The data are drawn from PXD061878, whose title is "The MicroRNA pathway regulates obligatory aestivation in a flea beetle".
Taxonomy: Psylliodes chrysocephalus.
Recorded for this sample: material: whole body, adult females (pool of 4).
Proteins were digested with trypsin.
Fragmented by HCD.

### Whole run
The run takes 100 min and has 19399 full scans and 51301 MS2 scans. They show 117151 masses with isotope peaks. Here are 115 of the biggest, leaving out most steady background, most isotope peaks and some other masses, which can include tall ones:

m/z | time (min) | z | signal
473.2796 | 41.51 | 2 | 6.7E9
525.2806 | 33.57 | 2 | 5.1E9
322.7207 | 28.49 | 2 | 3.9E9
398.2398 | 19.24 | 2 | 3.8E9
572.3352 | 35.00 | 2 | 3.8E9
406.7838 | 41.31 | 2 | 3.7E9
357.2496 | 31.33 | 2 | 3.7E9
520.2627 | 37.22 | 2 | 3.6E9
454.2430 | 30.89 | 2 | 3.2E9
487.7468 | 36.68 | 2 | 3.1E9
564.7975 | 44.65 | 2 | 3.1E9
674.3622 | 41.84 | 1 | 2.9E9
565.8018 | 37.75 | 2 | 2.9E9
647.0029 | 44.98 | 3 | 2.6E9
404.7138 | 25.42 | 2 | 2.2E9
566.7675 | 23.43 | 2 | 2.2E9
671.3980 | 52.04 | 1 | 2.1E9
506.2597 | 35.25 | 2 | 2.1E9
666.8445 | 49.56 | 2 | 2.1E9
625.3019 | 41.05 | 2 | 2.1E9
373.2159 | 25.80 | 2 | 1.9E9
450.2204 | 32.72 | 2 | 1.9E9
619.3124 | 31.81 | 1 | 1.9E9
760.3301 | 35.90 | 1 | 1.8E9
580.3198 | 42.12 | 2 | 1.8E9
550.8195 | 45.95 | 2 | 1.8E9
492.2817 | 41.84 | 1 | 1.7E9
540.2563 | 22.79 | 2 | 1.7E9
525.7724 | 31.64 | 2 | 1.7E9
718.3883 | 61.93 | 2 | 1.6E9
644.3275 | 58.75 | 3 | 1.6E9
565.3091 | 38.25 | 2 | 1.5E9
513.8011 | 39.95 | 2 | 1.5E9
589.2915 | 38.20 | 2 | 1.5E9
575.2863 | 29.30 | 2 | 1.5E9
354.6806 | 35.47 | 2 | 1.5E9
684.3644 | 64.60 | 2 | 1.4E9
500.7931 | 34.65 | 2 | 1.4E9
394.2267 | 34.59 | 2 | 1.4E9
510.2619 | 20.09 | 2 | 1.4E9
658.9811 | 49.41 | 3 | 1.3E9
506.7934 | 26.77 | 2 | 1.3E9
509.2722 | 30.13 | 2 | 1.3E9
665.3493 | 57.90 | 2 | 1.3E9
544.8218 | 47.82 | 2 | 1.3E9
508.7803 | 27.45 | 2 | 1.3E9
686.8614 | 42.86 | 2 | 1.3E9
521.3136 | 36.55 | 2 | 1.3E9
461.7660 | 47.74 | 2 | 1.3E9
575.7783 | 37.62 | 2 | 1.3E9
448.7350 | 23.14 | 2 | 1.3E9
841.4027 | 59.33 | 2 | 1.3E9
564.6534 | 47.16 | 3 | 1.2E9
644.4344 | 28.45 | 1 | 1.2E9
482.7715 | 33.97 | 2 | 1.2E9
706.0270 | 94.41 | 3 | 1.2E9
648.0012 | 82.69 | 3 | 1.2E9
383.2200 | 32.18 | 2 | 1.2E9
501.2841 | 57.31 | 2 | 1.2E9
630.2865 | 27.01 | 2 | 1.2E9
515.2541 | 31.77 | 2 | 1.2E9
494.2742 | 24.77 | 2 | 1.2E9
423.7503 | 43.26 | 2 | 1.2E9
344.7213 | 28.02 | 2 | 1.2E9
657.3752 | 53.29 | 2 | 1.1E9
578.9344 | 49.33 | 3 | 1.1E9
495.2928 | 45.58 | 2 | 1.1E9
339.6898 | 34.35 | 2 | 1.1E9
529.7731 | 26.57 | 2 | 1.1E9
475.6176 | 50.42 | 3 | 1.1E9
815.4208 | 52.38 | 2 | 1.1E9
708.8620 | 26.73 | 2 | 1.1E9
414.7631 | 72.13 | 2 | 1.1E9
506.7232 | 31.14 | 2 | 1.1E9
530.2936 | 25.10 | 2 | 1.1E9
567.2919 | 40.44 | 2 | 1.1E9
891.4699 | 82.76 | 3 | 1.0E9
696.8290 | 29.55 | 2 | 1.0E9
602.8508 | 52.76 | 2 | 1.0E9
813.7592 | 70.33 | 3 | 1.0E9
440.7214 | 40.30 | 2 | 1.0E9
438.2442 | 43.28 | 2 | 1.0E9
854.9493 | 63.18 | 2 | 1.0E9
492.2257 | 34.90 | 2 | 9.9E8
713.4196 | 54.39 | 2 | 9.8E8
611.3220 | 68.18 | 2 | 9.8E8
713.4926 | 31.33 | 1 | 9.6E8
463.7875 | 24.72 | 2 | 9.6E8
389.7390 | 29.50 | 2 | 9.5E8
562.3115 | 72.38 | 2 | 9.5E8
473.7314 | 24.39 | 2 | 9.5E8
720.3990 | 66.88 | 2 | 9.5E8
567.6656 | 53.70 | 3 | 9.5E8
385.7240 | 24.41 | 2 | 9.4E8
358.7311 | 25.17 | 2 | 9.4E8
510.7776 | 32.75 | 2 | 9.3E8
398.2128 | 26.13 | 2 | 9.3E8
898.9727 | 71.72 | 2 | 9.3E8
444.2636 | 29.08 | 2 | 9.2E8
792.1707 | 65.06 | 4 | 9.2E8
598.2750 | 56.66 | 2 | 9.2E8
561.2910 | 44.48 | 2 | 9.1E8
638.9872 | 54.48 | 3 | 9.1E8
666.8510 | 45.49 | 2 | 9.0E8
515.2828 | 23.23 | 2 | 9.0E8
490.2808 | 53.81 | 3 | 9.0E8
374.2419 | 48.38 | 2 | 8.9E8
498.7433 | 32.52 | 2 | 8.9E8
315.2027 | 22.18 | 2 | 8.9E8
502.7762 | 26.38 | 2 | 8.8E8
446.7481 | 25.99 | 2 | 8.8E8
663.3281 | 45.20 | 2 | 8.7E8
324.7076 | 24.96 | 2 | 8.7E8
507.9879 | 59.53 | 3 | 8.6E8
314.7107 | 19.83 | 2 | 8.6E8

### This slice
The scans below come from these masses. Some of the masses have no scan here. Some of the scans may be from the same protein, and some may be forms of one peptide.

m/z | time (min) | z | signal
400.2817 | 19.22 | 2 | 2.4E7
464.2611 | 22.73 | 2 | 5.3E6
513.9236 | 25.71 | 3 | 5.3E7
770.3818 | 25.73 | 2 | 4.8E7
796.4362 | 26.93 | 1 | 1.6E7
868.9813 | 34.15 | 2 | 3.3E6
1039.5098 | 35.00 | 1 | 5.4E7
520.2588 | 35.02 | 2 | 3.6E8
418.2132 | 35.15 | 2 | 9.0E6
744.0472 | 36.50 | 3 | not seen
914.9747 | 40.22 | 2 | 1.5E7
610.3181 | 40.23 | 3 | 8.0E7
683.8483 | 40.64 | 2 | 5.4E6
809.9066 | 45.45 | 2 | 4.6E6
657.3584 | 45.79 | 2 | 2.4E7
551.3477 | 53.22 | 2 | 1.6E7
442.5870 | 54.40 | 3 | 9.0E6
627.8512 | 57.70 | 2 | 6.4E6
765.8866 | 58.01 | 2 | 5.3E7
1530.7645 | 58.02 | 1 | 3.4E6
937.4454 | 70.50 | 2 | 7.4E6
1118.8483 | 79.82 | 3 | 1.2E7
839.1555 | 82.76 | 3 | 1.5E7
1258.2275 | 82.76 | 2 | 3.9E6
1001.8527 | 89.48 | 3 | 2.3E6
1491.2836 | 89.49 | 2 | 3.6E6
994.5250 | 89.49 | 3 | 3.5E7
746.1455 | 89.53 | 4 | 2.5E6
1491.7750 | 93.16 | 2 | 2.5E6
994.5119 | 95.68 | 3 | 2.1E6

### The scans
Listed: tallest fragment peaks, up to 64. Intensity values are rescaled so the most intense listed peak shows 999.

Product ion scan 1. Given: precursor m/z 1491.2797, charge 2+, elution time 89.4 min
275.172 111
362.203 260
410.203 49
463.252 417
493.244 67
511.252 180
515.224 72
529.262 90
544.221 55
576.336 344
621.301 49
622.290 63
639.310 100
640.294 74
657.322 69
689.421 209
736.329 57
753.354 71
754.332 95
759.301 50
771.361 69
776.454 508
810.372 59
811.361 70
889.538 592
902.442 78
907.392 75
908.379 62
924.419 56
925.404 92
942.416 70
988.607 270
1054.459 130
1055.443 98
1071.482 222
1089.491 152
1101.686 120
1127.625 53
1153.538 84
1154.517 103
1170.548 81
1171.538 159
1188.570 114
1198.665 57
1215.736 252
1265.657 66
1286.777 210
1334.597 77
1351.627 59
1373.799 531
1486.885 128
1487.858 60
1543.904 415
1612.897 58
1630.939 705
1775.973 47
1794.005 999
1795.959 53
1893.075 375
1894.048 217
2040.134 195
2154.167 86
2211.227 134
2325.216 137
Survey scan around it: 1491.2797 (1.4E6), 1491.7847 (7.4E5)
Assignments:
mz,ion
275.172,y3 +GAK
362.203,y4 +S
463.252,y5 +T
576.336,y6 +L
689.421,y7 +L
776.454,y8 +S
889.538,y9 +L
988.607,y10 +V
1101.686,y11 +L
1215.736,y12 +N
1286.777,y13 +A
1373.799,y14 +S
1486.885,y15 +L
1543.904,y16 +G
1630.939,y17 +S
1794.005,y18 +Y
1893.075,y19 +V
2040.134,y20 +F
2154.167,y21 +N
2211.227,y22 +G
2325.216,y23 +N
529.262,b5
657.322,b6 +Q
771.361,b7 +N
942.416,b9 +GN
1089.491,b10 +F
1188.570,b11 +V
1351.627,b12 +Y
1775.973,y18-H2O
410.203,b4-H2O
511.252,b5-H2O
639.310,b6-H2O
640.294,b6-NH3
753.354,b7-H2O
754.332,b7-NH3
810.372,b8-H2O
811.361,b8-NH3
924.419,b9-H2O
925.404,b9-NH3
1071.482,b10-H2O
1170.548,b11-H2O
1171.538,b11-NH3
1334.597,b12-NH3
Suggested sequence: ELANTQNGNFVYSGLSANLVLSLLTSGAK
How sure: confident
Source protein: Serpin domain-containing protein (PSYICH_LOCUS5974, A0A9P0CSX8)

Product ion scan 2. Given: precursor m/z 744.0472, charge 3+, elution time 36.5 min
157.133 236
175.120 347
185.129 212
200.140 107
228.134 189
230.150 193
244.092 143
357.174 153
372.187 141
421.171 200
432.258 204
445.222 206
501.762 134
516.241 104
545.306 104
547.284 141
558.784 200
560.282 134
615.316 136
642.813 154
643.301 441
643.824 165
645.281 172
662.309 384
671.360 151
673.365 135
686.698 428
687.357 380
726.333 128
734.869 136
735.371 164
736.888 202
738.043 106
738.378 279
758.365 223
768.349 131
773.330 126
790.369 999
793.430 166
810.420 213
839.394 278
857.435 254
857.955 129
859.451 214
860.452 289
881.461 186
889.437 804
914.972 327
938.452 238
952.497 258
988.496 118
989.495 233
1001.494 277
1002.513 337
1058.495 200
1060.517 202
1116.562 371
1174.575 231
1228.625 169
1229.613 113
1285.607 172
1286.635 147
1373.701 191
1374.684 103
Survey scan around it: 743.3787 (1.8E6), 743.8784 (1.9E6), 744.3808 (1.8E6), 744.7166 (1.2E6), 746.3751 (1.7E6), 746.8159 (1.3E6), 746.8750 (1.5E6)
Assignments:
mz,ion
175.120,y1 +R
432.258,y3 +KE
547.284,y4 +D
662.309,y5 +D
790.369,y6 +Q
889.437,y7 +V
445.222,y7 2+
1002.513,y8 +L
501.762,y8 2+
1116.562,y9 +N
558.784,y9 2+
615.316,y10 2+ +L
1373.701,y12 +SG
687.357,y12 2+
736.888,y13 2+ +V
793.430,y14 2+ +L
857.955,y15 2+ +E
914.972,y16 2+ +N
686.698,y18 3+ +TK
516.241,b5
645.281,b6 +E
758.365,b7 +L
857.435,b8 +V
1001.494,b10 +SG
1228.625,b12 +LN
671.360,b13 2+ +L
773.330,y6-NH3
738.043,precursor-H2O 3+
738.378,precursor-NH3 3+
200.140,int. LN-CO
228.134,int. LN
230.150,int. TK
244.092,int. NE
357.174,int. NEL
372.187,int. KNE
Suggested sequence: GDTKNELVSGLNLVQDDKER
How sure: confident
Source protein: Serpin domain-containing protein (PSYICH_LOCUS5974, A0A9P0CSX8)

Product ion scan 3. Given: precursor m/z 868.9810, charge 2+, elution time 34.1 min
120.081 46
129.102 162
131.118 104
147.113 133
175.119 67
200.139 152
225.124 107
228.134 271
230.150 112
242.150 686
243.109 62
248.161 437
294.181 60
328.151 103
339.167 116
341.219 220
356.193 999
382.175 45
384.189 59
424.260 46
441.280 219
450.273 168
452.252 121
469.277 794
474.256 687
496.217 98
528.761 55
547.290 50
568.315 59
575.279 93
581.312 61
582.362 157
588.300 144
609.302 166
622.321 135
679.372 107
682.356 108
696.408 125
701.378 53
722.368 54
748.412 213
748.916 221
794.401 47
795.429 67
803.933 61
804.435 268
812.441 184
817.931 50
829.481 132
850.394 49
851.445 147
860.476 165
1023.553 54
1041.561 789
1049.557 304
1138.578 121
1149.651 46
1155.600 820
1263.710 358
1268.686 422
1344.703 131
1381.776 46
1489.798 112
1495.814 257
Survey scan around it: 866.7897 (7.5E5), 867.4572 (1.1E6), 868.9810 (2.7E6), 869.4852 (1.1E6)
Assignments:
mz,ion
147.113,y1 +K
248.161,y2 +T
474.256,y4 +PE
588.300,y5 +N
701.378,y6 +L
829.481,y7 +K
1041.561,y9 +PD
1155.600,y10 +N
1268.686,y11 +I
1381.776,y12 +L
1495.814,y13 +N
748.412,y13 2+
812.441,y14 2+ +Q
242.150,b2 +IQ
356.193,b3 +N
469.277,b4 +L
582.362,b5 +I
696.408,b6 +N
1149.651,b10
1263.710,b11 +N
1489.798,b13 +PE
129.102,y1-H2O
230.150,y2-H2O
1023.553,y9-H2O
1138.578,y10-NH3
803.933,y14-NH3 2+
225.124,b2-NH3
339.167,b3-NH3
452.252,b4-NH3
679.372,b6-NH3
441.280,a4
860.476,precursor-NH3 2+
200.139,int. NL-CO
228.134,int. NL
243.109,int. QN
328.151,int. PET
341.219,int. NLI
748.916,y13 2+ isotope
Suggested sequence: IQNLINPDKLNPETK
How sure: confident
Source protein: Serpin domain-containing protein (PSYICH_LOCUS5974, A0A9P0CSX8)

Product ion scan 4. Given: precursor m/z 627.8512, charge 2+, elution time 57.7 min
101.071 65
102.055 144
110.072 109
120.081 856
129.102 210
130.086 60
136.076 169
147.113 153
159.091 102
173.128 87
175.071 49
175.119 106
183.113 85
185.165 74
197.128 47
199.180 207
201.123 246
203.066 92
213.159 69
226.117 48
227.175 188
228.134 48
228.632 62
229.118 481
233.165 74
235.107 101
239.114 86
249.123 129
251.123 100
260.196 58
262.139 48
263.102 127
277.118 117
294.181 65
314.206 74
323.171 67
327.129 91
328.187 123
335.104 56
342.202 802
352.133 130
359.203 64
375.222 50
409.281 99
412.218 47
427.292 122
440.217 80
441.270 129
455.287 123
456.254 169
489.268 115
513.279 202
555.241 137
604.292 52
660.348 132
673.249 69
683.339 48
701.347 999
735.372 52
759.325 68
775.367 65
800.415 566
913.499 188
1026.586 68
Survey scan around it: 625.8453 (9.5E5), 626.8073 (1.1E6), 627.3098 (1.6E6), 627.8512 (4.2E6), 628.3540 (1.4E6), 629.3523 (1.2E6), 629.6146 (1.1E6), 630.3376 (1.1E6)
Assignments:
mz,ion
147.113,y1 +K
262.139,y2 +D
375.222,y3 +L
489.268,y4 +N
604.292,y5 +D
701.347,y6 +P
800.415,y7 +V
913.499,y8 +I
1026.586,y9 +L
229.118,b2 +LD
342.202,b3 +L
455.287,b4 +I
129.102,y1-H2O
130.086,y1-NH3
683.339,y6-H2O
201.123,a2
314.206,a3
427.292,a4
185.165,int. IV-CO
197.128,int. VP
199.180,int. LI-CO
213.159,int. IV
227.175,int. LI
228.134,int. NL
327.129,int. PDN
440.217,int. PDNL
441.270,int. DLIV
555.241,int. PDNLD
Suggested sequence: LDLIVPDNLDK
How sure: confident
Source protein: Carboxypeptidase Q (PSYICH_LOCUS3132, A0A9P0CGI2)

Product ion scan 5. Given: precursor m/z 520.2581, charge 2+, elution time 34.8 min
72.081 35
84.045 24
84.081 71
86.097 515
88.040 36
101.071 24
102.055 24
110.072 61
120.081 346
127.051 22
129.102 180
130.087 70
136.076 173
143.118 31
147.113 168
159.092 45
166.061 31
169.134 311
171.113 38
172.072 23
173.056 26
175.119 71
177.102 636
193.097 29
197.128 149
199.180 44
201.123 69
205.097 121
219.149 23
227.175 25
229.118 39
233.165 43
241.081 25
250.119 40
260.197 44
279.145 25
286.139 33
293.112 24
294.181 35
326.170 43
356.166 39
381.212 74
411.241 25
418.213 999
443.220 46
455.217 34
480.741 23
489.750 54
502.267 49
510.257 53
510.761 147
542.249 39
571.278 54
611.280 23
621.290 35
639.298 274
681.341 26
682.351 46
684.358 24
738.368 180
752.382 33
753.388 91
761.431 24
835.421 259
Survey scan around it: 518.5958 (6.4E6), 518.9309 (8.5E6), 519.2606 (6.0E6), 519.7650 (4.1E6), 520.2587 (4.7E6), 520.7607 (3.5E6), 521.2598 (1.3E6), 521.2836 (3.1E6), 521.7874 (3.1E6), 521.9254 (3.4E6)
Assignments:
mz,ion
147.113,y1 +K
294.181,y2 +F
381.212,y3 +S
510.257,y4 +E
639.298,y5 +E
738.368,y6 +V
835.421,y7 +P
418.213,y7 2+
205.097,b2 +GF
129.102,y1-H2O
130.087,y1-NH3
621.290,y5-H2O
177.102,a2
169.134,int. PV-CO
197.128,int. PV
201.123,int. VE-CO
229.118,int. VE
326.170,int. PVE
455.217,int. PVEE
542.249,int. PVEES
72.081,imm V
84.045,imm E-H2O
84.081,imm K-NH3
102.055,imm E
120.081,imm F
Suggested sequence: GFPVEESFK
How sure: confident
Source protein: Serpin domain-containing protein (PSYICH_LOCUS5974, A0A9P0CSX8)

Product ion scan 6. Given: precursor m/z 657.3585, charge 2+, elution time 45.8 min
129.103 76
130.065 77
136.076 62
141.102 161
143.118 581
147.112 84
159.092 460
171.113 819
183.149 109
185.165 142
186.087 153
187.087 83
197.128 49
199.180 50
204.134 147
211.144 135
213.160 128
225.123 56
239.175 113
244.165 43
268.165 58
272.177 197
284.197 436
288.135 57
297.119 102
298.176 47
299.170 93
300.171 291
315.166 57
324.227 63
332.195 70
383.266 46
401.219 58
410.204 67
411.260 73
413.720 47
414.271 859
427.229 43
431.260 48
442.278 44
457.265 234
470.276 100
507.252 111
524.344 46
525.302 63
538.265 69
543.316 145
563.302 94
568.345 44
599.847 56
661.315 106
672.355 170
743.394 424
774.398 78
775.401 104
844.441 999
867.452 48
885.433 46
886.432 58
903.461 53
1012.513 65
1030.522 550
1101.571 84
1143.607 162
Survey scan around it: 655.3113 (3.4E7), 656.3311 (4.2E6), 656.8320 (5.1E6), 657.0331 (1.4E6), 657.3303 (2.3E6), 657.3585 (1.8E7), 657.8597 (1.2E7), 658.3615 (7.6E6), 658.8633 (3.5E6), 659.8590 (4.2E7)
Assignments:
mz,ion
147.112,y1 +K
414.271,y4 +PGL
543.316,y5 +E
672.355,y6 +E
743.394,y7 +A
844.441,y8 +T
1030.522,y9 +W
1143.607,y10 +L
171.113,b2 +AV
284.197,b3 +L
470.276,b4 +W
129.103,y1-H2O
525.302,y5-H2O
413.720,y8-H2O 2+
1012.513,y9-H2O
507.252,y9-NH3 2+
563.302,y10-H2O 2+
143.118,a2
442.278,a4
185.165,int. VL-CO
213.160,int. VL
268.165,int. PGL
272.177,int. LW-CO
288.135,int. WT
300.171,int. LW
401.219,int. LWT
159.092,imm W
Suggested sequence: AVLWTAEEPGLK
How sure: confident
Source protein: Carboxypeptidase Q (PSYICH_LOCUS3132, A0A9P0CGI2)

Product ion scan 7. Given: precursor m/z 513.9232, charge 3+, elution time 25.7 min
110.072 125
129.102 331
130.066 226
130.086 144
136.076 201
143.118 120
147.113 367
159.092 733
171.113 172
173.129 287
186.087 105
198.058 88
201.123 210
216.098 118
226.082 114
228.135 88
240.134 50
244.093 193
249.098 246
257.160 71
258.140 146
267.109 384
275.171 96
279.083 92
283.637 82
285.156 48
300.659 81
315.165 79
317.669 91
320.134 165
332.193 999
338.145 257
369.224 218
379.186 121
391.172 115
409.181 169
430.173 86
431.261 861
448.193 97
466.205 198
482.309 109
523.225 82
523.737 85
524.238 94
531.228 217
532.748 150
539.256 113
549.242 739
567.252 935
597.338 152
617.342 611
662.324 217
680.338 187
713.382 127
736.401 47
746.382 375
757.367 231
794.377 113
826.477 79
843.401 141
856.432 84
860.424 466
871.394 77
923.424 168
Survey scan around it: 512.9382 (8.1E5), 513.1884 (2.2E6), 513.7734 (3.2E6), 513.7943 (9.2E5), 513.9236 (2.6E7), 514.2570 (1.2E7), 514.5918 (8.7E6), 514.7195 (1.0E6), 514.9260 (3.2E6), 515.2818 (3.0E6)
Assignments:
mz,ion
147.113,y1 +K
275.171,y2 +Q
332.193,y3 +G
431.261,y4 +V
617.342,y5 +W
746.382,y6 +E
860.424,y7 +N
267.109,b2 +EH
338.145,b3 +A
409.181,b4 +A
466.205,b5 +G
567.252,b6 +T
680.338,b7 +I
794.377,b8 +N
923.424,b9 +E
129.102,y1-H2O
130.086,y1-NH3
257.160,y2-H2O
315.165,y3-NH3
300.659,y5-NH3 2+
843.401,y7-NH3
249.098,b2-H2O
320.134,b3-H2O
391.172,b4-H2O
448.193,b5-H2O
549.242,b6-H2O
662.324,b7-H2O
539.256,a6
186.087,int. GQ
216.098,int. NE-CO
226.082,int. NE-H2O
228.135,int. IN
244.093,int. NE
285.156,int. VGQ
430.173,int. NEW
110.072,imm H
159.092,imm W
Suggested sequence: EHAAGTINEWVGQK
How sure: confident
Source protein: Serpin domain-containing protein (PSYICH_LOCUS5974, A0A9P0CSX8)

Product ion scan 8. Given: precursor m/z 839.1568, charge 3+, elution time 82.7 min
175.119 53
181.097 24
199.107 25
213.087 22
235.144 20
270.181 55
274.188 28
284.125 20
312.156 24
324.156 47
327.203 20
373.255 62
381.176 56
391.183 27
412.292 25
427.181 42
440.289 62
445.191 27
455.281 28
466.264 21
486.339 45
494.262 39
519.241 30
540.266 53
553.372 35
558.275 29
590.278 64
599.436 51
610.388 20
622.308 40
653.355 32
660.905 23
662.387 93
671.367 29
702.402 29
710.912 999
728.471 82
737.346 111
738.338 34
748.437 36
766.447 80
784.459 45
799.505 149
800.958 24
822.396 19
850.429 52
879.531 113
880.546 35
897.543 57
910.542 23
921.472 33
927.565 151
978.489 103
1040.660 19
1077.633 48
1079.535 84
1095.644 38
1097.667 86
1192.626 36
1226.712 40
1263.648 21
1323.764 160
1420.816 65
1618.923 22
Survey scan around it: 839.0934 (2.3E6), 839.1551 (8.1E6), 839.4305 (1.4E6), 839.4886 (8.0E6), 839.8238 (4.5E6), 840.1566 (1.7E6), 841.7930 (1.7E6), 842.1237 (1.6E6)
Assignments:
mz,ion
175.119,y1 +R
274.188,y2 +V
373.255,y3 +V
486.339,y4 +I
728.471,y6 +EL
799.505,y7 +A
927.565,y8 +Q
1097.667,y10 +GI
1226.712,y11 +E
1323.764,y12 +P
662.387,y12 2+
1420.816,y13 +P
710.912,y13 2+
1618.923,y15 +PT
270.181,b3 +IGV
440.289,b5 +LG
553.372,b6 +L
610.388,b7 +G
784.459,b9 +SS
897.543,b10 +I
1095.644,b12 +PT
910.542,y8-NH3
455.281,y8-H2O 2+
702.402,y13-NH3 2+
800.958,y15-H2O 2+
766.447,b9-H2O
879.531,b10-H2O
1077.633,b12-H2O
412.292,a5
181.097,int. PT-H2O
199.107,int. PT
284.125,int. PEG
324.156,int. PPE
327.203,int. GVLG
381.176,int. PPEG
494.262,int. PPEGI
Suggested sequence: IGVLGLGSSIPTPPEGIQAELIVVR
How sure: confident
Source protein: Carboxypeptidase Q (PSYICH_LOCUS3132, A0A9P0CGI2)
Another precursor seems to contribute: ETVDLIGTSTSFALTGAIFAQDEK, 3+, precursor 838.76. Ions: y3 391.183, b4 445.191, y4 519.241, b5 558.275, y5 590.278, b6 671.367, y6 737.346, y7 850.429, y8 921.472, y9 978.489, y10 1079.535, y11 1192.626

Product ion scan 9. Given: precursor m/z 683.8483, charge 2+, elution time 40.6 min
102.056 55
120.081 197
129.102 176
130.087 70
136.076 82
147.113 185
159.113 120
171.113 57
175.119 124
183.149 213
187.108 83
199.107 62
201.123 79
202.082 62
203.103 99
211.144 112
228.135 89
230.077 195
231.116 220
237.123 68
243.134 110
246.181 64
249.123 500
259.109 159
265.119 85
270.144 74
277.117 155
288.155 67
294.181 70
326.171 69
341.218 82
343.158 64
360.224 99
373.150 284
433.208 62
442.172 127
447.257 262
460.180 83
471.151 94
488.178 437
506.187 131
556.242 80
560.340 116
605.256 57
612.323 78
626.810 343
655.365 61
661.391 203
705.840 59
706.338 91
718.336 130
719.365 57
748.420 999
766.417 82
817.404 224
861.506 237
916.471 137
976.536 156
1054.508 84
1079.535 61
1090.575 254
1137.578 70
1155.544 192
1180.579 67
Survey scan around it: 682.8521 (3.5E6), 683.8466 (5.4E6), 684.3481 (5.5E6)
Assignments:
mz,ion
147.113,y1 +K
246.181,y2 +V
360.224,y3 +N
447.257,y4 +S
560.340,y5 +L
661.391,y6 +T
748.420,y7 +S
861.506,y8 +I
976.536,y9 +D
1090.575,y10 +N
277.117,b2 +EF
506.187,b4 +ND
129.102,y1-H2O
130.087,y1-NH3
259.109,b2-H2O
373.150,b3-H2O
488.178,b4-H2O
102.056,a1
249.123,a2
201.123,int. IS
202.082,int. SN
230.077,int. ND
120.081,imm F
Suggested sequence: EFNDISTLSNVK
How sure: confident
Source protein: Carboxypeptidase Q (PSYICH_LOCUS3132, A0A9P0CGI2)

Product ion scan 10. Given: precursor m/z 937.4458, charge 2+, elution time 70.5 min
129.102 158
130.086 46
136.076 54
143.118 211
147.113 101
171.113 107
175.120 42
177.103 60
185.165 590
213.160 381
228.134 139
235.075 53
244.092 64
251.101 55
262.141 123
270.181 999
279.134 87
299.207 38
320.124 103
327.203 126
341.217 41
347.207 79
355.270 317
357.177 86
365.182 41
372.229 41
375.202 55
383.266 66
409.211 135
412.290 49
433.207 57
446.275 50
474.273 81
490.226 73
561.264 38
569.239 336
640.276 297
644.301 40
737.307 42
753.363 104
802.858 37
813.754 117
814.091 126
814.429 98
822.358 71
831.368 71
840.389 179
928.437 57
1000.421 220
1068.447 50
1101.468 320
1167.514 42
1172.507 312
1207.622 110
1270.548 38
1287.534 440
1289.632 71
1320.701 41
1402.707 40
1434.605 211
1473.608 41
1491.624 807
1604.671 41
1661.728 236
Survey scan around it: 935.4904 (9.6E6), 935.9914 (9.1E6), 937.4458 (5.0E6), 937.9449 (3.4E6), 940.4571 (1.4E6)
Assignments:
mz,ion
147.113,y1 +K
262.141,y2 +D
409.211,y3 +F
569.239,y4 +C[Carbamidomethyl]
640.276,y5 +A
753.363,y6 +L
840.389,y7 +S
1000.421,y8 +C[Carbamidomethyl]
1101.468,y9 +T
1172.507,y10 +A
1287.534,y11 +D
1434.605,y12 +F
1491.624,y13 +G
802.858,y14 2+ +I
1661.728,y15 +G
831.368,y15 2+
213.160,b2 +VI
270.181,b3 +G
383.266,b4 +I
129.102,y1-H2O
130.086,y1-NH3
1473.608,y13-H2O
737.307,y13-H2O 2+
822.358,y15-H2O 2+
185.165,a2
355.270,a4
928.437,precursor-H2O 2+
143.118,int. IG-CO
171.113,int. IG
228.134,int. GIG
320.124,int. GFD
341.217,int. IGIG
375.202,int. GIGF
433.207,int. IGFD
Suggested sequence: VIGIGFDATC[Carbamidomethyl]SLAC[Carbamidomethyl]FDK
How sure: confident
Source protein: MADF domain-containing protein (PSYICH_LOCUS3086, A0A9P0CKF1)

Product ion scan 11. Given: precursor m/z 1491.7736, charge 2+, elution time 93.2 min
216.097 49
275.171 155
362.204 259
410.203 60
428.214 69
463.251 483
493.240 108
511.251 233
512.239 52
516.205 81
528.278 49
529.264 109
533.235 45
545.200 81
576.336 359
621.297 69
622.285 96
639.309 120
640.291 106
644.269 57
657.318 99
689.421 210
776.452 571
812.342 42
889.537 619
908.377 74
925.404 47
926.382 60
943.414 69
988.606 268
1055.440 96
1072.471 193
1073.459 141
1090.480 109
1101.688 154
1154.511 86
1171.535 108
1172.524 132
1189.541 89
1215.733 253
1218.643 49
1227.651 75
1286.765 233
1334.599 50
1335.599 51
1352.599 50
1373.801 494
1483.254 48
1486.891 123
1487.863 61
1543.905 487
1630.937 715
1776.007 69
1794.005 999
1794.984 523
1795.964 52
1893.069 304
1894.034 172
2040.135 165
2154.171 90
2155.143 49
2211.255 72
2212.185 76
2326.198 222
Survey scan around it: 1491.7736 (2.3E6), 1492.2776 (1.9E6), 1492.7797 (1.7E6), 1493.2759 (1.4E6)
Compared with scan 1, the neutral mass is about 0.99 Da heavier. Recurring here: that scan's y14, y15, y16, y17, y18, y19, y20 and y21. Moved by the same mass: scan 1's b9 to 943.414, b10 to 1090.480, b11 to 1189.541, b12 to 1352.599.
Assignments:
mz,ion
275.171,y3 +GAK
362.204,y4 +S
463.251,y5 +T
576.336,y6 +L
689.421,y7 +L
776.452,y8 +S
889.537,y9 +L
988.606,y10 +V
1101.688,y11 +L
1215.733,y12 +N
1286.765,y13 +A
1373.801,y14 +S
1486.891,y15 +L
1543.905,y16 +G
1630.937,y17 +S
1794.005,y18 +Y
1893.069,y19 +V
2040.135,y20 +F
2154.171,y21 +N
1227.651,y24 2+ +QN[Deamidated]G
428.214,b4
529.264,b5 +T
657.318,b6 +Q
943.414,b9 +N[Deamidated]GN
1090.480,b10 +F
1189.541,b11 +V
1352.599,b12 +Y
1776.007,y18-H2O
1218.643,y24-H2O 2+
410.203,b4-H2O
511.251,b5-H2O
512.239,b5-NH3
639.309,b6-H2O
640.291,b6-NH3
812.342,b8-NH3
925.404,b9-H2O
926.382,b9-NH3
1072.471,b10-H2O
1073.459,b10-NH3
1171.535,b11-H2O
1172.524,b11-NH3
1334.599,b12-H2O
1335.599,b12-NH3
1483.254,precursor-NH3 2+
216.097,int. NT
Suggested sequence: ELANTQN[Deamidated]GNFVYSGLSANLVLSLLTSGAK
How sure: likely
Source protein: Serpin domain-containing protein (PSYICH_LOCUS5974, A0A9P0CSX8), if the peptide is right

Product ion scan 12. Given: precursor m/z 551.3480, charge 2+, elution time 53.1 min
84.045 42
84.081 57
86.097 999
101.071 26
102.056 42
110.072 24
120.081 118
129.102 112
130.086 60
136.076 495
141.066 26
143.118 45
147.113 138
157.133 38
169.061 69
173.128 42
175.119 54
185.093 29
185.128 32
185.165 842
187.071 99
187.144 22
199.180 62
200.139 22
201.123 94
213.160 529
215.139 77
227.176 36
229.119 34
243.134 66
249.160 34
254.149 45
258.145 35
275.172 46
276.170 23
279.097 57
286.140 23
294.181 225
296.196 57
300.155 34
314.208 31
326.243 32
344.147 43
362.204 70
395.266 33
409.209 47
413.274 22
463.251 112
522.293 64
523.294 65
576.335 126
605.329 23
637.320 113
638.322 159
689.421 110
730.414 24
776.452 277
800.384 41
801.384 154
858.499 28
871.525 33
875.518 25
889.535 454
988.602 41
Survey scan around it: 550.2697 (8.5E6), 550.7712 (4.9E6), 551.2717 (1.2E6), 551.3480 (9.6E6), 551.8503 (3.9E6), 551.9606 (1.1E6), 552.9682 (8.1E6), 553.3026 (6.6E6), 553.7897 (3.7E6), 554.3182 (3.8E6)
Against scan 1, this peptide measures about 1879.86 Da lighter. Shared peaks include scan 1's y3, y4, y5, y6, y7, y8, y9 and y10.
Assignments:
mz,ion
147.113,y1 +K
275.172,y3 +GA
362.204,y4 +S
463.251,y5 +T
576.335,y6 +L
689.421,y7 +L
776.452,y8 +S
889.535,y9 +L
988.602,y10 +V
213.160,b2 +LV
326.243,b3 +L
413.274,b4 +S
129.102,y1-H2O
130.086,y1-NH3
200.139,y2-H2O
201.123,y2-NH3
258.145,y3-NH3
871.525,y9-H2O
395.266,b4-H2O
185.165,a2
187.144,int. LT-CO
199.180,int. LL-CO
215.139,int. LT
227.176,int. LL
296.196,int. LSL-H2O
314.208,int. LSL
84.081,imm K-NH3
86.097,imm L/I
Suggested sequence: LVLSLLTSGAK
How sure: confident
Source protein: Serpin domain-containing protein (PSYICH_LOCUS5974, A0A9P0CSX8)

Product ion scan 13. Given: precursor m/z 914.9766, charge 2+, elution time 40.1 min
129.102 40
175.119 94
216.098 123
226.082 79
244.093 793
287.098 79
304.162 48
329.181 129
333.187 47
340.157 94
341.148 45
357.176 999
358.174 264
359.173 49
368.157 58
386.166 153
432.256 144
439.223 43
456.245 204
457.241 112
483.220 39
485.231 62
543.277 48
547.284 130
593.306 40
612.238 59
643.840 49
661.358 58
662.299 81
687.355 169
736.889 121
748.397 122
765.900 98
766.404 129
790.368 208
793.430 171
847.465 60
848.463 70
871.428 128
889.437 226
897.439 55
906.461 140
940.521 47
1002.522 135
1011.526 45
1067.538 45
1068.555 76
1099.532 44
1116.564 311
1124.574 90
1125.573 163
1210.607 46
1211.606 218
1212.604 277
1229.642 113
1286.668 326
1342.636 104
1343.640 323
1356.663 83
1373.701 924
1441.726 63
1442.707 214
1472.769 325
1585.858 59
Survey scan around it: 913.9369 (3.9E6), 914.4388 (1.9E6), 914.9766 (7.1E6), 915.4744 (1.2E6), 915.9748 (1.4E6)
Against scan 2, this peptide measures about 401.18 Da lighter. Recurring here: that scan's y6, y7, y8, y9, y12, y12 2+, y13 2+ and y14 2+. Shifted by that mass: scan 2's b6 to 244.093 (b2 here), b7 to 357.176 (b3 here), b8 to 456.245 (b4 here).
Assignments:
mz,ion
175.119,y1 +R
304.162,y2 +E
432.256,y3 +K
547.284,y4 +D
790.368,y6 +QD
889.437,y7 +V
1002.522,y8 +L
1116.564,y9 +N
1229.642,y10 +L
1286.668,y11 +G
643.840,y11 2+
1373.701,y12 +S
687.355,y12 2+
1472.769,y13 +V
736.889,y13 2+
1585.858,y14 +L
793.430,y14 2+
244.093,b2 +NE
357.176,b3 +L
456.245,b4 +V
543.277,b5 +S
871.428,y7-H2O
1099.532,y9-NH3
1356.663,y12-NH3
226.082,b2-H2O
439.223,b4-NH3
216.098,a2
329.181,a3
906.461,precursor-NH3 2+
Suggested sequence: NELVSGLNLVQDDKER
How sure: confident
Source protein: Serpin domain-containing protein (PSYICH_LOCUS5974, A0A9P0CSX8)

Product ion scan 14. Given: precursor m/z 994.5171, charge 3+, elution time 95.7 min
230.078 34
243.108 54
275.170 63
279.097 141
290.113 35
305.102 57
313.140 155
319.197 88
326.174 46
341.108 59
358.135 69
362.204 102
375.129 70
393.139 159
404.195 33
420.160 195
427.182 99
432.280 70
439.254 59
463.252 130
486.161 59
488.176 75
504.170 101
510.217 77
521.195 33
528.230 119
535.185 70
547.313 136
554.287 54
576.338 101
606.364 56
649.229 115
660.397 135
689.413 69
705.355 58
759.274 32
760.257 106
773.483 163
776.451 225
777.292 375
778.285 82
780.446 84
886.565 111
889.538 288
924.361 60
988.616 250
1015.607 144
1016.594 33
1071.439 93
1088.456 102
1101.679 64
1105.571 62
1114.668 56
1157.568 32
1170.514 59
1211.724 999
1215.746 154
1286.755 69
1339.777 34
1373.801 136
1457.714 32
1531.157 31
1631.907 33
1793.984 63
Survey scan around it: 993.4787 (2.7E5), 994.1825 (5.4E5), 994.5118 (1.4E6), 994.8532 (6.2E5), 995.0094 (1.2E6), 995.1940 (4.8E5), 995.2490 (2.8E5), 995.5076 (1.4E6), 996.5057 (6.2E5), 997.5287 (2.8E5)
The same neutral mass as scan 1, in a different charge state, but 6 min later. The peaks in common include scan 1's y8, y9, y10, y11, y12, y13, y14 and y18.
Assignments:
mz,ion
275.170,y3 +GAK
362.204,y4 +S
463.252,y5 +T
576.338,y6 +L
689.413,y7 +L
776.451,y8 +S
889.538,y9 +L
988.616,y10 +V
1101.679,y11 +L
1215.746,y12 +N
1286.755,y13 +A
1373.801,y14 +S
1793.984,y18
Suggested sequence: ELANTQNGNFVYSGLSANLVLSLLTSGAK
How sure: probable
Source protein: Serpin domain-containing protein (PSYICH_LOCUS5974, A0A9P0CSX8)

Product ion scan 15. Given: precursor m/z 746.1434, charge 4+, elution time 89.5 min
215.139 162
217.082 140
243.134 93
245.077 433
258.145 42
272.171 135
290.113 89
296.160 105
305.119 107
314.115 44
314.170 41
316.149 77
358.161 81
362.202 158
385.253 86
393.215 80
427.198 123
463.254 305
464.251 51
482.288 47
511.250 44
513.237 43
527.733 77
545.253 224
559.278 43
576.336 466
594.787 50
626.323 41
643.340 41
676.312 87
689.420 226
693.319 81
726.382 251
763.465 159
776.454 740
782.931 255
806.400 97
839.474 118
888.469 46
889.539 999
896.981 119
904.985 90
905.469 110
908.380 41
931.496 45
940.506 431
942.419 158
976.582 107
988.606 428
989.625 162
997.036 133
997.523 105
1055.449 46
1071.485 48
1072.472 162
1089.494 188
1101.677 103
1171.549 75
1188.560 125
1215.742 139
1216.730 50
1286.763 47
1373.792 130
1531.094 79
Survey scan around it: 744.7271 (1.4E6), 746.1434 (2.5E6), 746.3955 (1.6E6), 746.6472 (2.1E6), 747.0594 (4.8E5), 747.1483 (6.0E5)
The same neutral mass as scan 1, at another charge and at about the same time. The peaks in common include scan 1's y7, y8, y9, y10, y11, y12, y13 and y14.
Assignments:
mz,ion
362.202,y4
463.254,y5 +T
576.336,y6 +L
689.420,y7 +L
776.454,y8 +S
889.539,y9 +L
988.606,y10 +V
1101.677,y11 +L
1215.742,y12 +N
1286.763,y13 +A
1373.792,y14 +S
243.134,b2 +EL
314.170,b3 +A
942.419,b9
1089.494,b10 +F
1188.560,b11 +V
258.145,y3-NH3
763.465,y16-H2O 2+
296.160,b3-H2O
511.250,b5-H2O
1071.485,b10-H2O
1072.472,b10-NH3
1171.549,b11-NH3
215.139,a2
Suggested sequence: ELANTQNGNFVYSGLSANLVLSLLTSGAK
How sure: confident
Source protein: Serpin domain-containing protein (PSYICH_LOCUS5974, A0A9P0CSX8)

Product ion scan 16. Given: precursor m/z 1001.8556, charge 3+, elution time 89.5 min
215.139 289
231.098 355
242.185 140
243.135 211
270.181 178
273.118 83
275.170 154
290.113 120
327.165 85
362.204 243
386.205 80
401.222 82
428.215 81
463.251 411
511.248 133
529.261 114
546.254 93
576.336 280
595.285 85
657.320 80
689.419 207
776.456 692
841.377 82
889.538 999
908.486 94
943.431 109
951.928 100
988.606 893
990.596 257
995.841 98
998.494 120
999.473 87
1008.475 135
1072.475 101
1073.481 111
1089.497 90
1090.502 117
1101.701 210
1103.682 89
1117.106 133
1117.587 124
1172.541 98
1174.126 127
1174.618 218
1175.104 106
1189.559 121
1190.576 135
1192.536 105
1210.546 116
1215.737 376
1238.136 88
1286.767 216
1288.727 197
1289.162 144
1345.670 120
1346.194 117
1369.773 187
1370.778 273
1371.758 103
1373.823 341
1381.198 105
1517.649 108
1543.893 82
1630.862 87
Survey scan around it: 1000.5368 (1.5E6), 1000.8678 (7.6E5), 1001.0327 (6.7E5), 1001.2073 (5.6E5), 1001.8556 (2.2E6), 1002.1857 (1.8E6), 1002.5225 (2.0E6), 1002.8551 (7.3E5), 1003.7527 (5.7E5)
Assignments: none made
Suggested sequence: unidentified

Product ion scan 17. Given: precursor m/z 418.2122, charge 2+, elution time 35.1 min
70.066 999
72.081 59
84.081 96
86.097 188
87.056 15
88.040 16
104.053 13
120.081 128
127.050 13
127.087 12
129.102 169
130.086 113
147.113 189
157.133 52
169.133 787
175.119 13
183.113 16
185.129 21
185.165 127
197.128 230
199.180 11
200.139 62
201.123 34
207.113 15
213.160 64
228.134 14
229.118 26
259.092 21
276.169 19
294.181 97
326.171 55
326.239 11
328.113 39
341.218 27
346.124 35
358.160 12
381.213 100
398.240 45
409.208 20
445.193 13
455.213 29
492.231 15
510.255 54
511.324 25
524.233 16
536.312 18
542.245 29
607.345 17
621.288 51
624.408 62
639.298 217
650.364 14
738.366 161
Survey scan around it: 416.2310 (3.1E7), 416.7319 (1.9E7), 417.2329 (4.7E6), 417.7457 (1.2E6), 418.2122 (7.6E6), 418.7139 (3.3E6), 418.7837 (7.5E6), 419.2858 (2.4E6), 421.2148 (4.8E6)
Relative to scan 5, this peptide measures about 204.09 Da lighter. The peaks in common include scan 5's y1, y2, y3, y4, y5 and y6.
Assignments:
mz,ion
147.113,y1 +K
294.181,y2 +F
381.213,y3 +S
510.255,y4 +E
639.298,y5 +E
738.366,y6 +V
197.128,b2 +PV
326.171,b3 +E
455.213,b4 +E
542.245,b5 +S
129.102,y1-H2O
130.086,y1-NH3
276.169,y2-H2O
621.288,y5-H2O
524.233,b5-H2O
169.133,a2
409.208,precursor-H2O 2+
201.123,int. VE-CO
229.118,int. VE
259.092,int. EE
328.113,int. EES-H2O
346.124,int. EES
358.160,int. VEE
445.193,int. VEES
70.066,imm P
72.081,imm V
84.081,imm K-NH3
120.081,imm F
Suggested sequence: PVEESFK
How sure: confident
Source protein: Serpin domain-containing protein (PSYICH_LOCUS5974, A0A9P0CSX8)

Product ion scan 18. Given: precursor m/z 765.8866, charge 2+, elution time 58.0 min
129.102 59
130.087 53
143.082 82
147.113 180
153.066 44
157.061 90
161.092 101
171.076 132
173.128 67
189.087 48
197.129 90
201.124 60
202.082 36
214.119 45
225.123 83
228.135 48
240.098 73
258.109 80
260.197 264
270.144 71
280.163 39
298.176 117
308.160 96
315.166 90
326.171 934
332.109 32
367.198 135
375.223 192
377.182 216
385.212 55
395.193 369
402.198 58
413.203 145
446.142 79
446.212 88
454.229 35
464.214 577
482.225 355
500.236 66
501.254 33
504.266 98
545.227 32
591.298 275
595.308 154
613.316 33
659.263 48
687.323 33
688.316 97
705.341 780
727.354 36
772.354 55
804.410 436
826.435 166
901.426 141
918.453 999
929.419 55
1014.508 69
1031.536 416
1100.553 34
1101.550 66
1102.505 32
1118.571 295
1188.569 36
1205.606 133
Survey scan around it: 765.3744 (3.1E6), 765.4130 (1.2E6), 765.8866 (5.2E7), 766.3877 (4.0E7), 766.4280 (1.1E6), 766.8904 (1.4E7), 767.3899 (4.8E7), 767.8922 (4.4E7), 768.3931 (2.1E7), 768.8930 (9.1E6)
Assignments:
mz,ion
147.113,y1 +K
260.197,y2 +L
375.223,y3 +D
504.266,y4 +E
591.298,y5 +S
705.341,y6 +N
804.410,y7 +V
918.453,y8 +N
1031.536,y9 +L
1118.571,y10 +S
1205.606,y11 +S
225.123,b2 +[Gln->pyro-Glu]-QL
326.171,b3 +T
413.203,b4 +S
500.236,b5 +S
613.316,b6 +L
826.435,b8 +NV
129.102,y1-H2O
130.087,y1-NH3
688.316,y6-NH3
901.426,y8-NH3
1014.508,y9-NH3
1100.553,y10-H2O
1101.550,y10-NH3
1188.569,y11-NH3
308.160,b3-H2O
395.193,b4-H2O
482.225,b5-H2O
595.308,b6-H2O
197.129,a2
298.176,a3
161.092,int. TS-CO
171.076,int. TS-H2O
173.128,int. SL-CO
189.087,int. TS
201.124,int. SL
202.082,int. NS
214.119,int. NV
228.135,int. LN
315.166,int. SLN
332.109,int. SED
402.198,int. SSLN
Suggested sequence: [Gln->pyro-Glu]-QLTSSLNVNSEDLK
How sure: confident
Source protein: Serpin domain-containing protein (PSYICH_LOCUS5974, A0A9P0CSX8)

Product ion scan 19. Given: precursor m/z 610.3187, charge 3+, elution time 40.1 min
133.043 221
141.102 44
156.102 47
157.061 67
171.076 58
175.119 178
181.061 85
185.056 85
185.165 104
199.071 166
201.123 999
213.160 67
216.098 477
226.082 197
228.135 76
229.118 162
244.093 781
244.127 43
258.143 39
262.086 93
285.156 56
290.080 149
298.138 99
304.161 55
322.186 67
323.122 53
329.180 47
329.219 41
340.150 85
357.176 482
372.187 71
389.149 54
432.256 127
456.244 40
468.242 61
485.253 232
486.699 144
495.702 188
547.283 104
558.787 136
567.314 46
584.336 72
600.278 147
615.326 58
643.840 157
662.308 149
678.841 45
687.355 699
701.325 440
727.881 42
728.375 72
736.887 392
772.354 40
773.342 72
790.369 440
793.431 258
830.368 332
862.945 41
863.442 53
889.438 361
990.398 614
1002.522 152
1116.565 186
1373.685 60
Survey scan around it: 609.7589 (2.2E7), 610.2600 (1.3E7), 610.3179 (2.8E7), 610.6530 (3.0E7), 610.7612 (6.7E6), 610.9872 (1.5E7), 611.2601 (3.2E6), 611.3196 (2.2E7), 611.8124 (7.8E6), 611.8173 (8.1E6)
Same neutral mass as scan 13, at another charge and at about the same time. The peaks in common include that scan's y6, y7, y8, y9, y11 2+, y12 2+, y13 2+ and y14 2+.
Assignments:
mz,ion
175.119,y1 +R
304.161,y2 +E
432.256,y3 +K
547.283,y4 +D
662.308,y5 +D
790.369,y6 +Q
889.438,y7 +V
1002.522,y8 +L
1116.565,y9 +N
558.787,y9 2+
615.326,y10 2+ +L
643.840,y11 2+ +G
687.355,y12 2+ +S
736.887,y13 2+ +V
793.431,y14 2+ +L
244.093,b2 +NE
357.176,b3 +L
456.244,b4 +V
772.354,y6-H2O
773.342,y6-NH3
678.841,y12-NH3 2+
727.881,y13-H2O 2+
728.375,y13-NH3 2+
226.082,b2-H2O
340.150,b3-NH3
216.098,a2
329.180,a3
185.165,int. LV-CO
213.160,int. LV
228.135,int. LN
244.127,int. DK
258.143,int. KE
285.156,int. GLN
372.187,int. SGLN
Suggested sequence: NELVSGLNLVQDDKER
How sure: confident
Source protein: Serpin domain-containing protein (PSYICH_LOCUS5974, A0A9P0CSX8)
Another precursor seems to contribute: DIC[Carbamidomethyl]ETDYFR, 2+, precursor 609.76. Ions: b2 229.118, y2 322.186, b3 389.149, y3 485.253, y4 600.278, y5 701.325, y6 830.368, y7 990.398

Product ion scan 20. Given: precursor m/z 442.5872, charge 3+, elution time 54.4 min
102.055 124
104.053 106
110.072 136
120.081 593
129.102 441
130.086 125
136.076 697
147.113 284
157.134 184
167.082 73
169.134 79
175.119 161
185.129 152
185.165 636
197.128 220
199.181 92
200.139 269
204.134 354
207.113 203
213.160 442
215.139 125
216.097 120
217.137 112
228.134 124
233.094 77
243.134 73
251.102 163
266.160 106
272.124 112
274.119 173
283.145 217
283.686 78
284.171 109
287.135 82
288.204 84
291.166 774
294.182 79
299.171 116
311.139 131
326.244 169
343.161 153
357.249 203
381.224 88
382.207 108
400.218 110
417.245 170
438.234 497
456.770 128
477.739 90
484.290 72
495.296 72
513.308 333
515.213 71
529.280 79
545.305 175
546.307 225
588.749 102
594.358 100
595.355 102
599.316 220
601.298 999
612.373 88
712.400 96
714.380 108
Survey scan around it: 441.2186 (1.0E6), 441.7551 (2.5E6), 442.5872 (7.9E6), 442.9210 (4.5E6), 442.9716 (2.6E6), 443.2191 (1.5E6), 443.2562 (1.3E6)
Assignments:
mz,ion
147.113,y1 +K
204.134,y2 +G
291.166,y3 +S
438.234,y4 +F
601.298,y5 +Y
714.380,y6 +L
213.160,b2 +LV
326.244,b3 +L
612.373,b6 +ANT
129.102,y1-H2O
130.086,y1-NH3
594.358,b6-H2O
185.165,a2
157.134,int. LA-CO
185.129,int. LA
197.128,int. TL-H2O
215.139,int. TL
216.097,int. NT
283.145,int. YF-CO
287.135,int. ANT
299.171,int. LAN
311.139,int. YF
400.218,int. LANT
120.081,imm F
136.076,imm Y
Suggested sequence: LVLANTLYFSGK
How sure: confident
Source protein: Serpin domain-containing protein (PSYICH_LOCUS5974, A0A9P0CSX8)

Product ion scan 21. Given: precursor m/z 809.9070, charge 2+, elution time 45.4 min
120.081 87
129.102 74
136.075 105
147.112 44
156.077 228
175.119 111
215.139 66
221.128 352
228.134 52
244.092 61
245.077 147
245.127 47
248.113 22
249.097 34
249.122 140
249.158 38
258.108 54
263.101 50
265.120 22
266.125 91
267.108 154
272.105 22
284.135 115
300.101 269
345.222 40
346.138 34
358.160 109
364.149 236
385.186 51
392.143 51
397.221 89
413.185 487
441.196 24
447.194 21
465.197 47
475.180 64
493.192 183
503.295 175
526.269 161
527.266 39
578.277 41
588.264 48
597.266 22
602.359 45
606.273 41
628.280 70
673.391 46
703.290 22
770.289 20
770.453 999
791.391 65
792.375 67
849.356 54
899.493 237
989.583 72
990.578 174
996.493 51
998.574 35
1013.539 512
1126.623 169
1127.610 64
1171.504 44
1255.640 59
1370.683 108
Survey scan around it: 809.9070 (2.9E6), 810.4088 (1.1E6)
Assignments:
mz,ion
175.119,y1 +R
345.222,y3 +AV
503.295,y5 +SA
602.359,y6 +V
673.391,y7 +A
770.453,y8 +P
899.493,y9 +E
1013.539,y10 +N
1126.623,y11 +L
1255.640,y12 +E
1370.683,y13 +D
249.122,b2 +TF
364.149,b3 +D
493.192,b4 +E
606.273,b5 +L
849.356,b7 +NE
996.493,y10-NH3
346.138,b3-H2O
475.180,b4-H2O
588.264,b5-H2O
703.290,b6-NH3
221.128,a2
465.197,a4
578.277,a5
228.134,int. LN
244.092,int. NE
245.077,int. DE
263.101,int. FD
358.160,int. DEL
392.143,int. FDE
120.081,imm F
Suggested sequence: TFDELNEPAVSAAVR
How sure: confident
Source protein: Carboxypeptidase Q (PSYICH_LOCUS3132, A0A9P0CGI2)

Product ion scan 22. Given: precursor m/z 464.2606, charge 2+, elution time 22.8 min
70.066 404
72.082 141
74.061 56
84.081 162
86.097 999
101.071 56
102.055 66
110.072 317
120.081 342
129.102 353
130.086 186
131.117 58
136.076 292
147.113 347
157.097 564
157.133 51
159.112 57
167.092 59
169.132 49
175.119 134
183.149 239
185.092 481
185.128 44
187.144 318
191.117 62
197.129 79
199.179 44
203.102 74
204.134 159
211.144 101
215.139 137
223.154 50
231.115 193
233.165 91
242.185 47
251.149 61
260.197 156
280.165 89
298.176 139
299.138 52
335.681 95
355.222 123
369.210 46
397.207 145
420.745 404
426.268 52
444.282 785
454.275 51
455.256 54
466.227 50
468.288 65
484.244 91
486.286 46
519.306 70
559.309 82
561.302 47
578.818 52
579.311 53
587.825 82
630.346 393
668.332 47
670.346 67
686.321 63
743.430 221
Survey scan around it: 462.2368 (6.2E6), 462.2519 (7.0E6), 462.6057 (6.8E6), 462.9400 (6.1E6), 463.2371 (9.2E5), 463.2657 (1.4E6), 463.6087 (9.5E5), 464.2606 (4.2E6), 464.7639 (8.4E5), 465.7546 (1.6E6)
Assignments:
mz,ion
147.113,y1 +K
260.197,y2 +L
444.282,y4 +PS
559.309,y5 +D
630.346,y6 +A
743.430,y7 +I
420.745,y8 2+ +P
185.092,b2 +SP
298.176,b3 +I
369.210,b4 +A
484.244,b5 +D
129.102,y1-H2O
130.086,y1-NH3
242.185,y2-H2O
426.268,y4-H2O
280.165,b3-H2O
466.227,b5-H2O
157.097,a2
455.256,precursor-H2O 2+
157.133,int. IA-CO
183.149,int. PI-CO
185.128,int. IA
211.144,int. PI
397.207,int. PIAD
70.066,imm P
84.081,imm K-NH3
86.097,imm L/I
Suggested sequence: SPIADPSLK
How sure: confident
Source protein: MADF domain-containing protein (PSYICH_LOCUS3086, A0A9P0CKF1)

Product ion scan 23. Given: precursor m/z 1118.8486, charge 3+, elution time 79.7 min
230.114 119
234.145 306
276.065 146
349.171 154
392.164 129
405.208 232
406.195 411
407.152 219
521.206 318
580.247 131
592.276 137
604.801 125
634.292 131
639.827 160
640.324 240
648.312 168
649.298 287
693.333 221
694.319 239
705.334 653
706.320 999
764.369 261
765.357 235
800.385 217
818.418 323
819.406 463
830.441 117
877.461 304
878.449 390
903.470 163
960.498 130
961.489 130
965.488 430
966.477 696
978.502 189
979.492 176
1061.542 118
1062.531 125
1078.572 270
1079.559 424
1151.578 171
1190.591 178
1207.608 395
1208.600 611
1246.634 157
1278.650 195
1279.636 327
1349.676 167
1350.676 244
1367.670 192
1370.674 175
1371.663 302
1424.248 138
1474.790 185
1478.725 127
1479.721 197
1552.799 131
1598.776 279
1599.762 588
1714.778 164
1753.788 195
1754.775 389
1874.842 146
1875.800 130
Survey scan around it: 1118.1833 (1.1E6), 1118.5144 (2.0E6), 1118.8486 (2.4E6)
Assignments: none made
Suggested sequence: unknown

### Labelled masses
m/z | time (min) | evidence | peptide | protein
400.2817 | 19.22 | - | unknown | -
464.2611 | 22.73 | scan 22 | SPIADPSLK | MADF domain-containing protein (A0A9P0CKF1)
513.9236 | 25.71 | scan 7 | EHAAGTINEWVGQK | Serpin domain-containing protein (A0A9P0CSX8)
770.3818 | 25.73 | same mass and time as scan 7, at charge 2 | EHAAGTINEWVGQK | Serpin domain-containing protein (A0A9P0CSX8)
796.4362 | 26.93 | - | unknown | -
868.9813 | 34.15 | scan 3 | IQNLINPDKLNPETK | Serpin domain-containing protein (A0A9P0CSX8)
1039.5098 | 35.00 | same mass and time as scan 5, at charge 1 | GFPVEESFK | Serpin domain-containing protein (A0A9P0CSX8)
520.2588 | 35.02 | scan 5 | GFPVEESFK | Serpin domain-containing protein (A0A9P0CSX8)
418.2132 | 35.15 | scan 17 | PVEESFK | Serpin domain-containing protein (A0A9P0CSX8)
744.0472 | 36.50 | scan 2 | GDTKNELVSGLNLVQDDKER | Serpin domain-containing protein (A0A9P0CSX8)
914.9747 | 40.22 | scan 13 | NELVSGLNLVQDDKER | Serpin domain-containing protein (A0A9P0CSX8)
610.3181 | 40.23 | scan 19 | NELVSGLNLVQDDKER | Serpin domain-containing protein (A0A9P0CSX8)
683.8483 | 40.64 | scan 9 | EFNDISTLSNVK | Carboxypeptidase Q (A0A9P0CGI2)
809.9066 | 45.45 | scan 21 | TFDELNEPAVSAAVR | Carboxypeptidase Q (A0A9P0CGI2)
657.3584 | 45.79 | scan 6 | AVLWTAEEPGLK | Carboxypeptidase Q (A0A9P0CGI2)
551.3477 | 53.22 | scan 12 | LVLSLLTSGAK | Serpin domain-containing protein (A0A9P0CSX8)
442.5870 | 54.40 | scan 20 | LVLANTLYFSGK | Serpin domain-containing protein (A0A9P0CSX8)
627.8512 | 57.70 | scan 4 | LDLIVPDNLDK | Carboxypeptidase Q (A0A9P0CGI2)
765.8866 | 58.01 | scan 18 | [Gln->pyro-Glu]-QLTSSLNVNSEDLK | Serpin domain-containing protein (A0A9P0CSX8)
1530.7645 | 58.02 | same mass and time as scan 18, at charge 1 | [Gln->pyro-Glu]-QLTSSLNVNSEDLK | Serpin domain-containing protein (A0A9P0CSX8)
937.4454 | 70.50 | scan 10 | VIGIGFDATC[Carbamidomethyl]SLAC[Carbamidomethyl]FDK | MADF domain-containing protein (A0A9P0CKF1)
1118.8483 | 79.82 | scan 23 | unknown | -
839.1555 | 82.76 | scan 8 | IGVLGLGSSIPTPPEGIQAELIVVR | Carboxypeptidase Q (A0A9P0CGI2)
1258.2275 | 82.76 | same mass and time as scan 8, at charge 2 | IGVLGLGSSIPTPPEGIQAELIVVR | Carboxypeptidase Q (A0A9P0CGI2)
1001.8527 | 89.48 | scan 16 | unknown | -
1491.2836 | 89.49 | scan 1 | ELANTQNGNFVYSGLSANLVLSLLTSGAK | Serpin domain-containing protein (A0A9P0CSX8)
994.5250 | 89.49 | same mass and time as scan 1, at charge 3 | ELANTQNGNFVYSGLSANLVLSLLTSGAK | Serpin domain-containing protein (A0A9P0CSX8)
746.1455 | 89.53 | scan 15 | ELANTQNGNFVYSGLSANLVLSLLTSGAK | Serpin domain-containing protein (A0A9P0CSX8)
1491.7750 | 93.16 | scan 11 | ELANTQN[Deamidated]GNFVYSGLSANLVLSLLTSGAK (uncertain) | Serpin domain-containing protein (A0A9P0CSX8), if the peptide is right
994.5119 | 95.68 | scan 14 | ELANTQNGNFVYSGLSANLVLSLLTSGAK | Serpin domain-containing protein (A0A9P0CSX8)

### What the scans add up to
- Scans 1, 2, 3, 5, 7, 12, 13, 14, 15, 17, 18, 19 and 20: 10 peptides of Serpin domain-containing protein (PSYICH_LOCUS5974, A0A9P0CSX8). These scans cover residues 41-89, 95-108, 120-128, 148-161 and 166-192 of its 389 residues. Scan 11 may belong here too.
- Scans 4, 6, 8, 9 and 21: 5 peptides of Carboxypeptidase Q (PSYICH_LOCUS3132, A0A9P0CGI2). These scans cover residues 21-60, 223-234, 333-343 and 365-376 of its 390 residues.
- Scans 10 and 22: 2 peptides of MADF domain-containing protein (PSYICH_LOCUS3086, A0A9P0CKF1). These scans cover residues 71-87 and 607-615 of its 622 residues.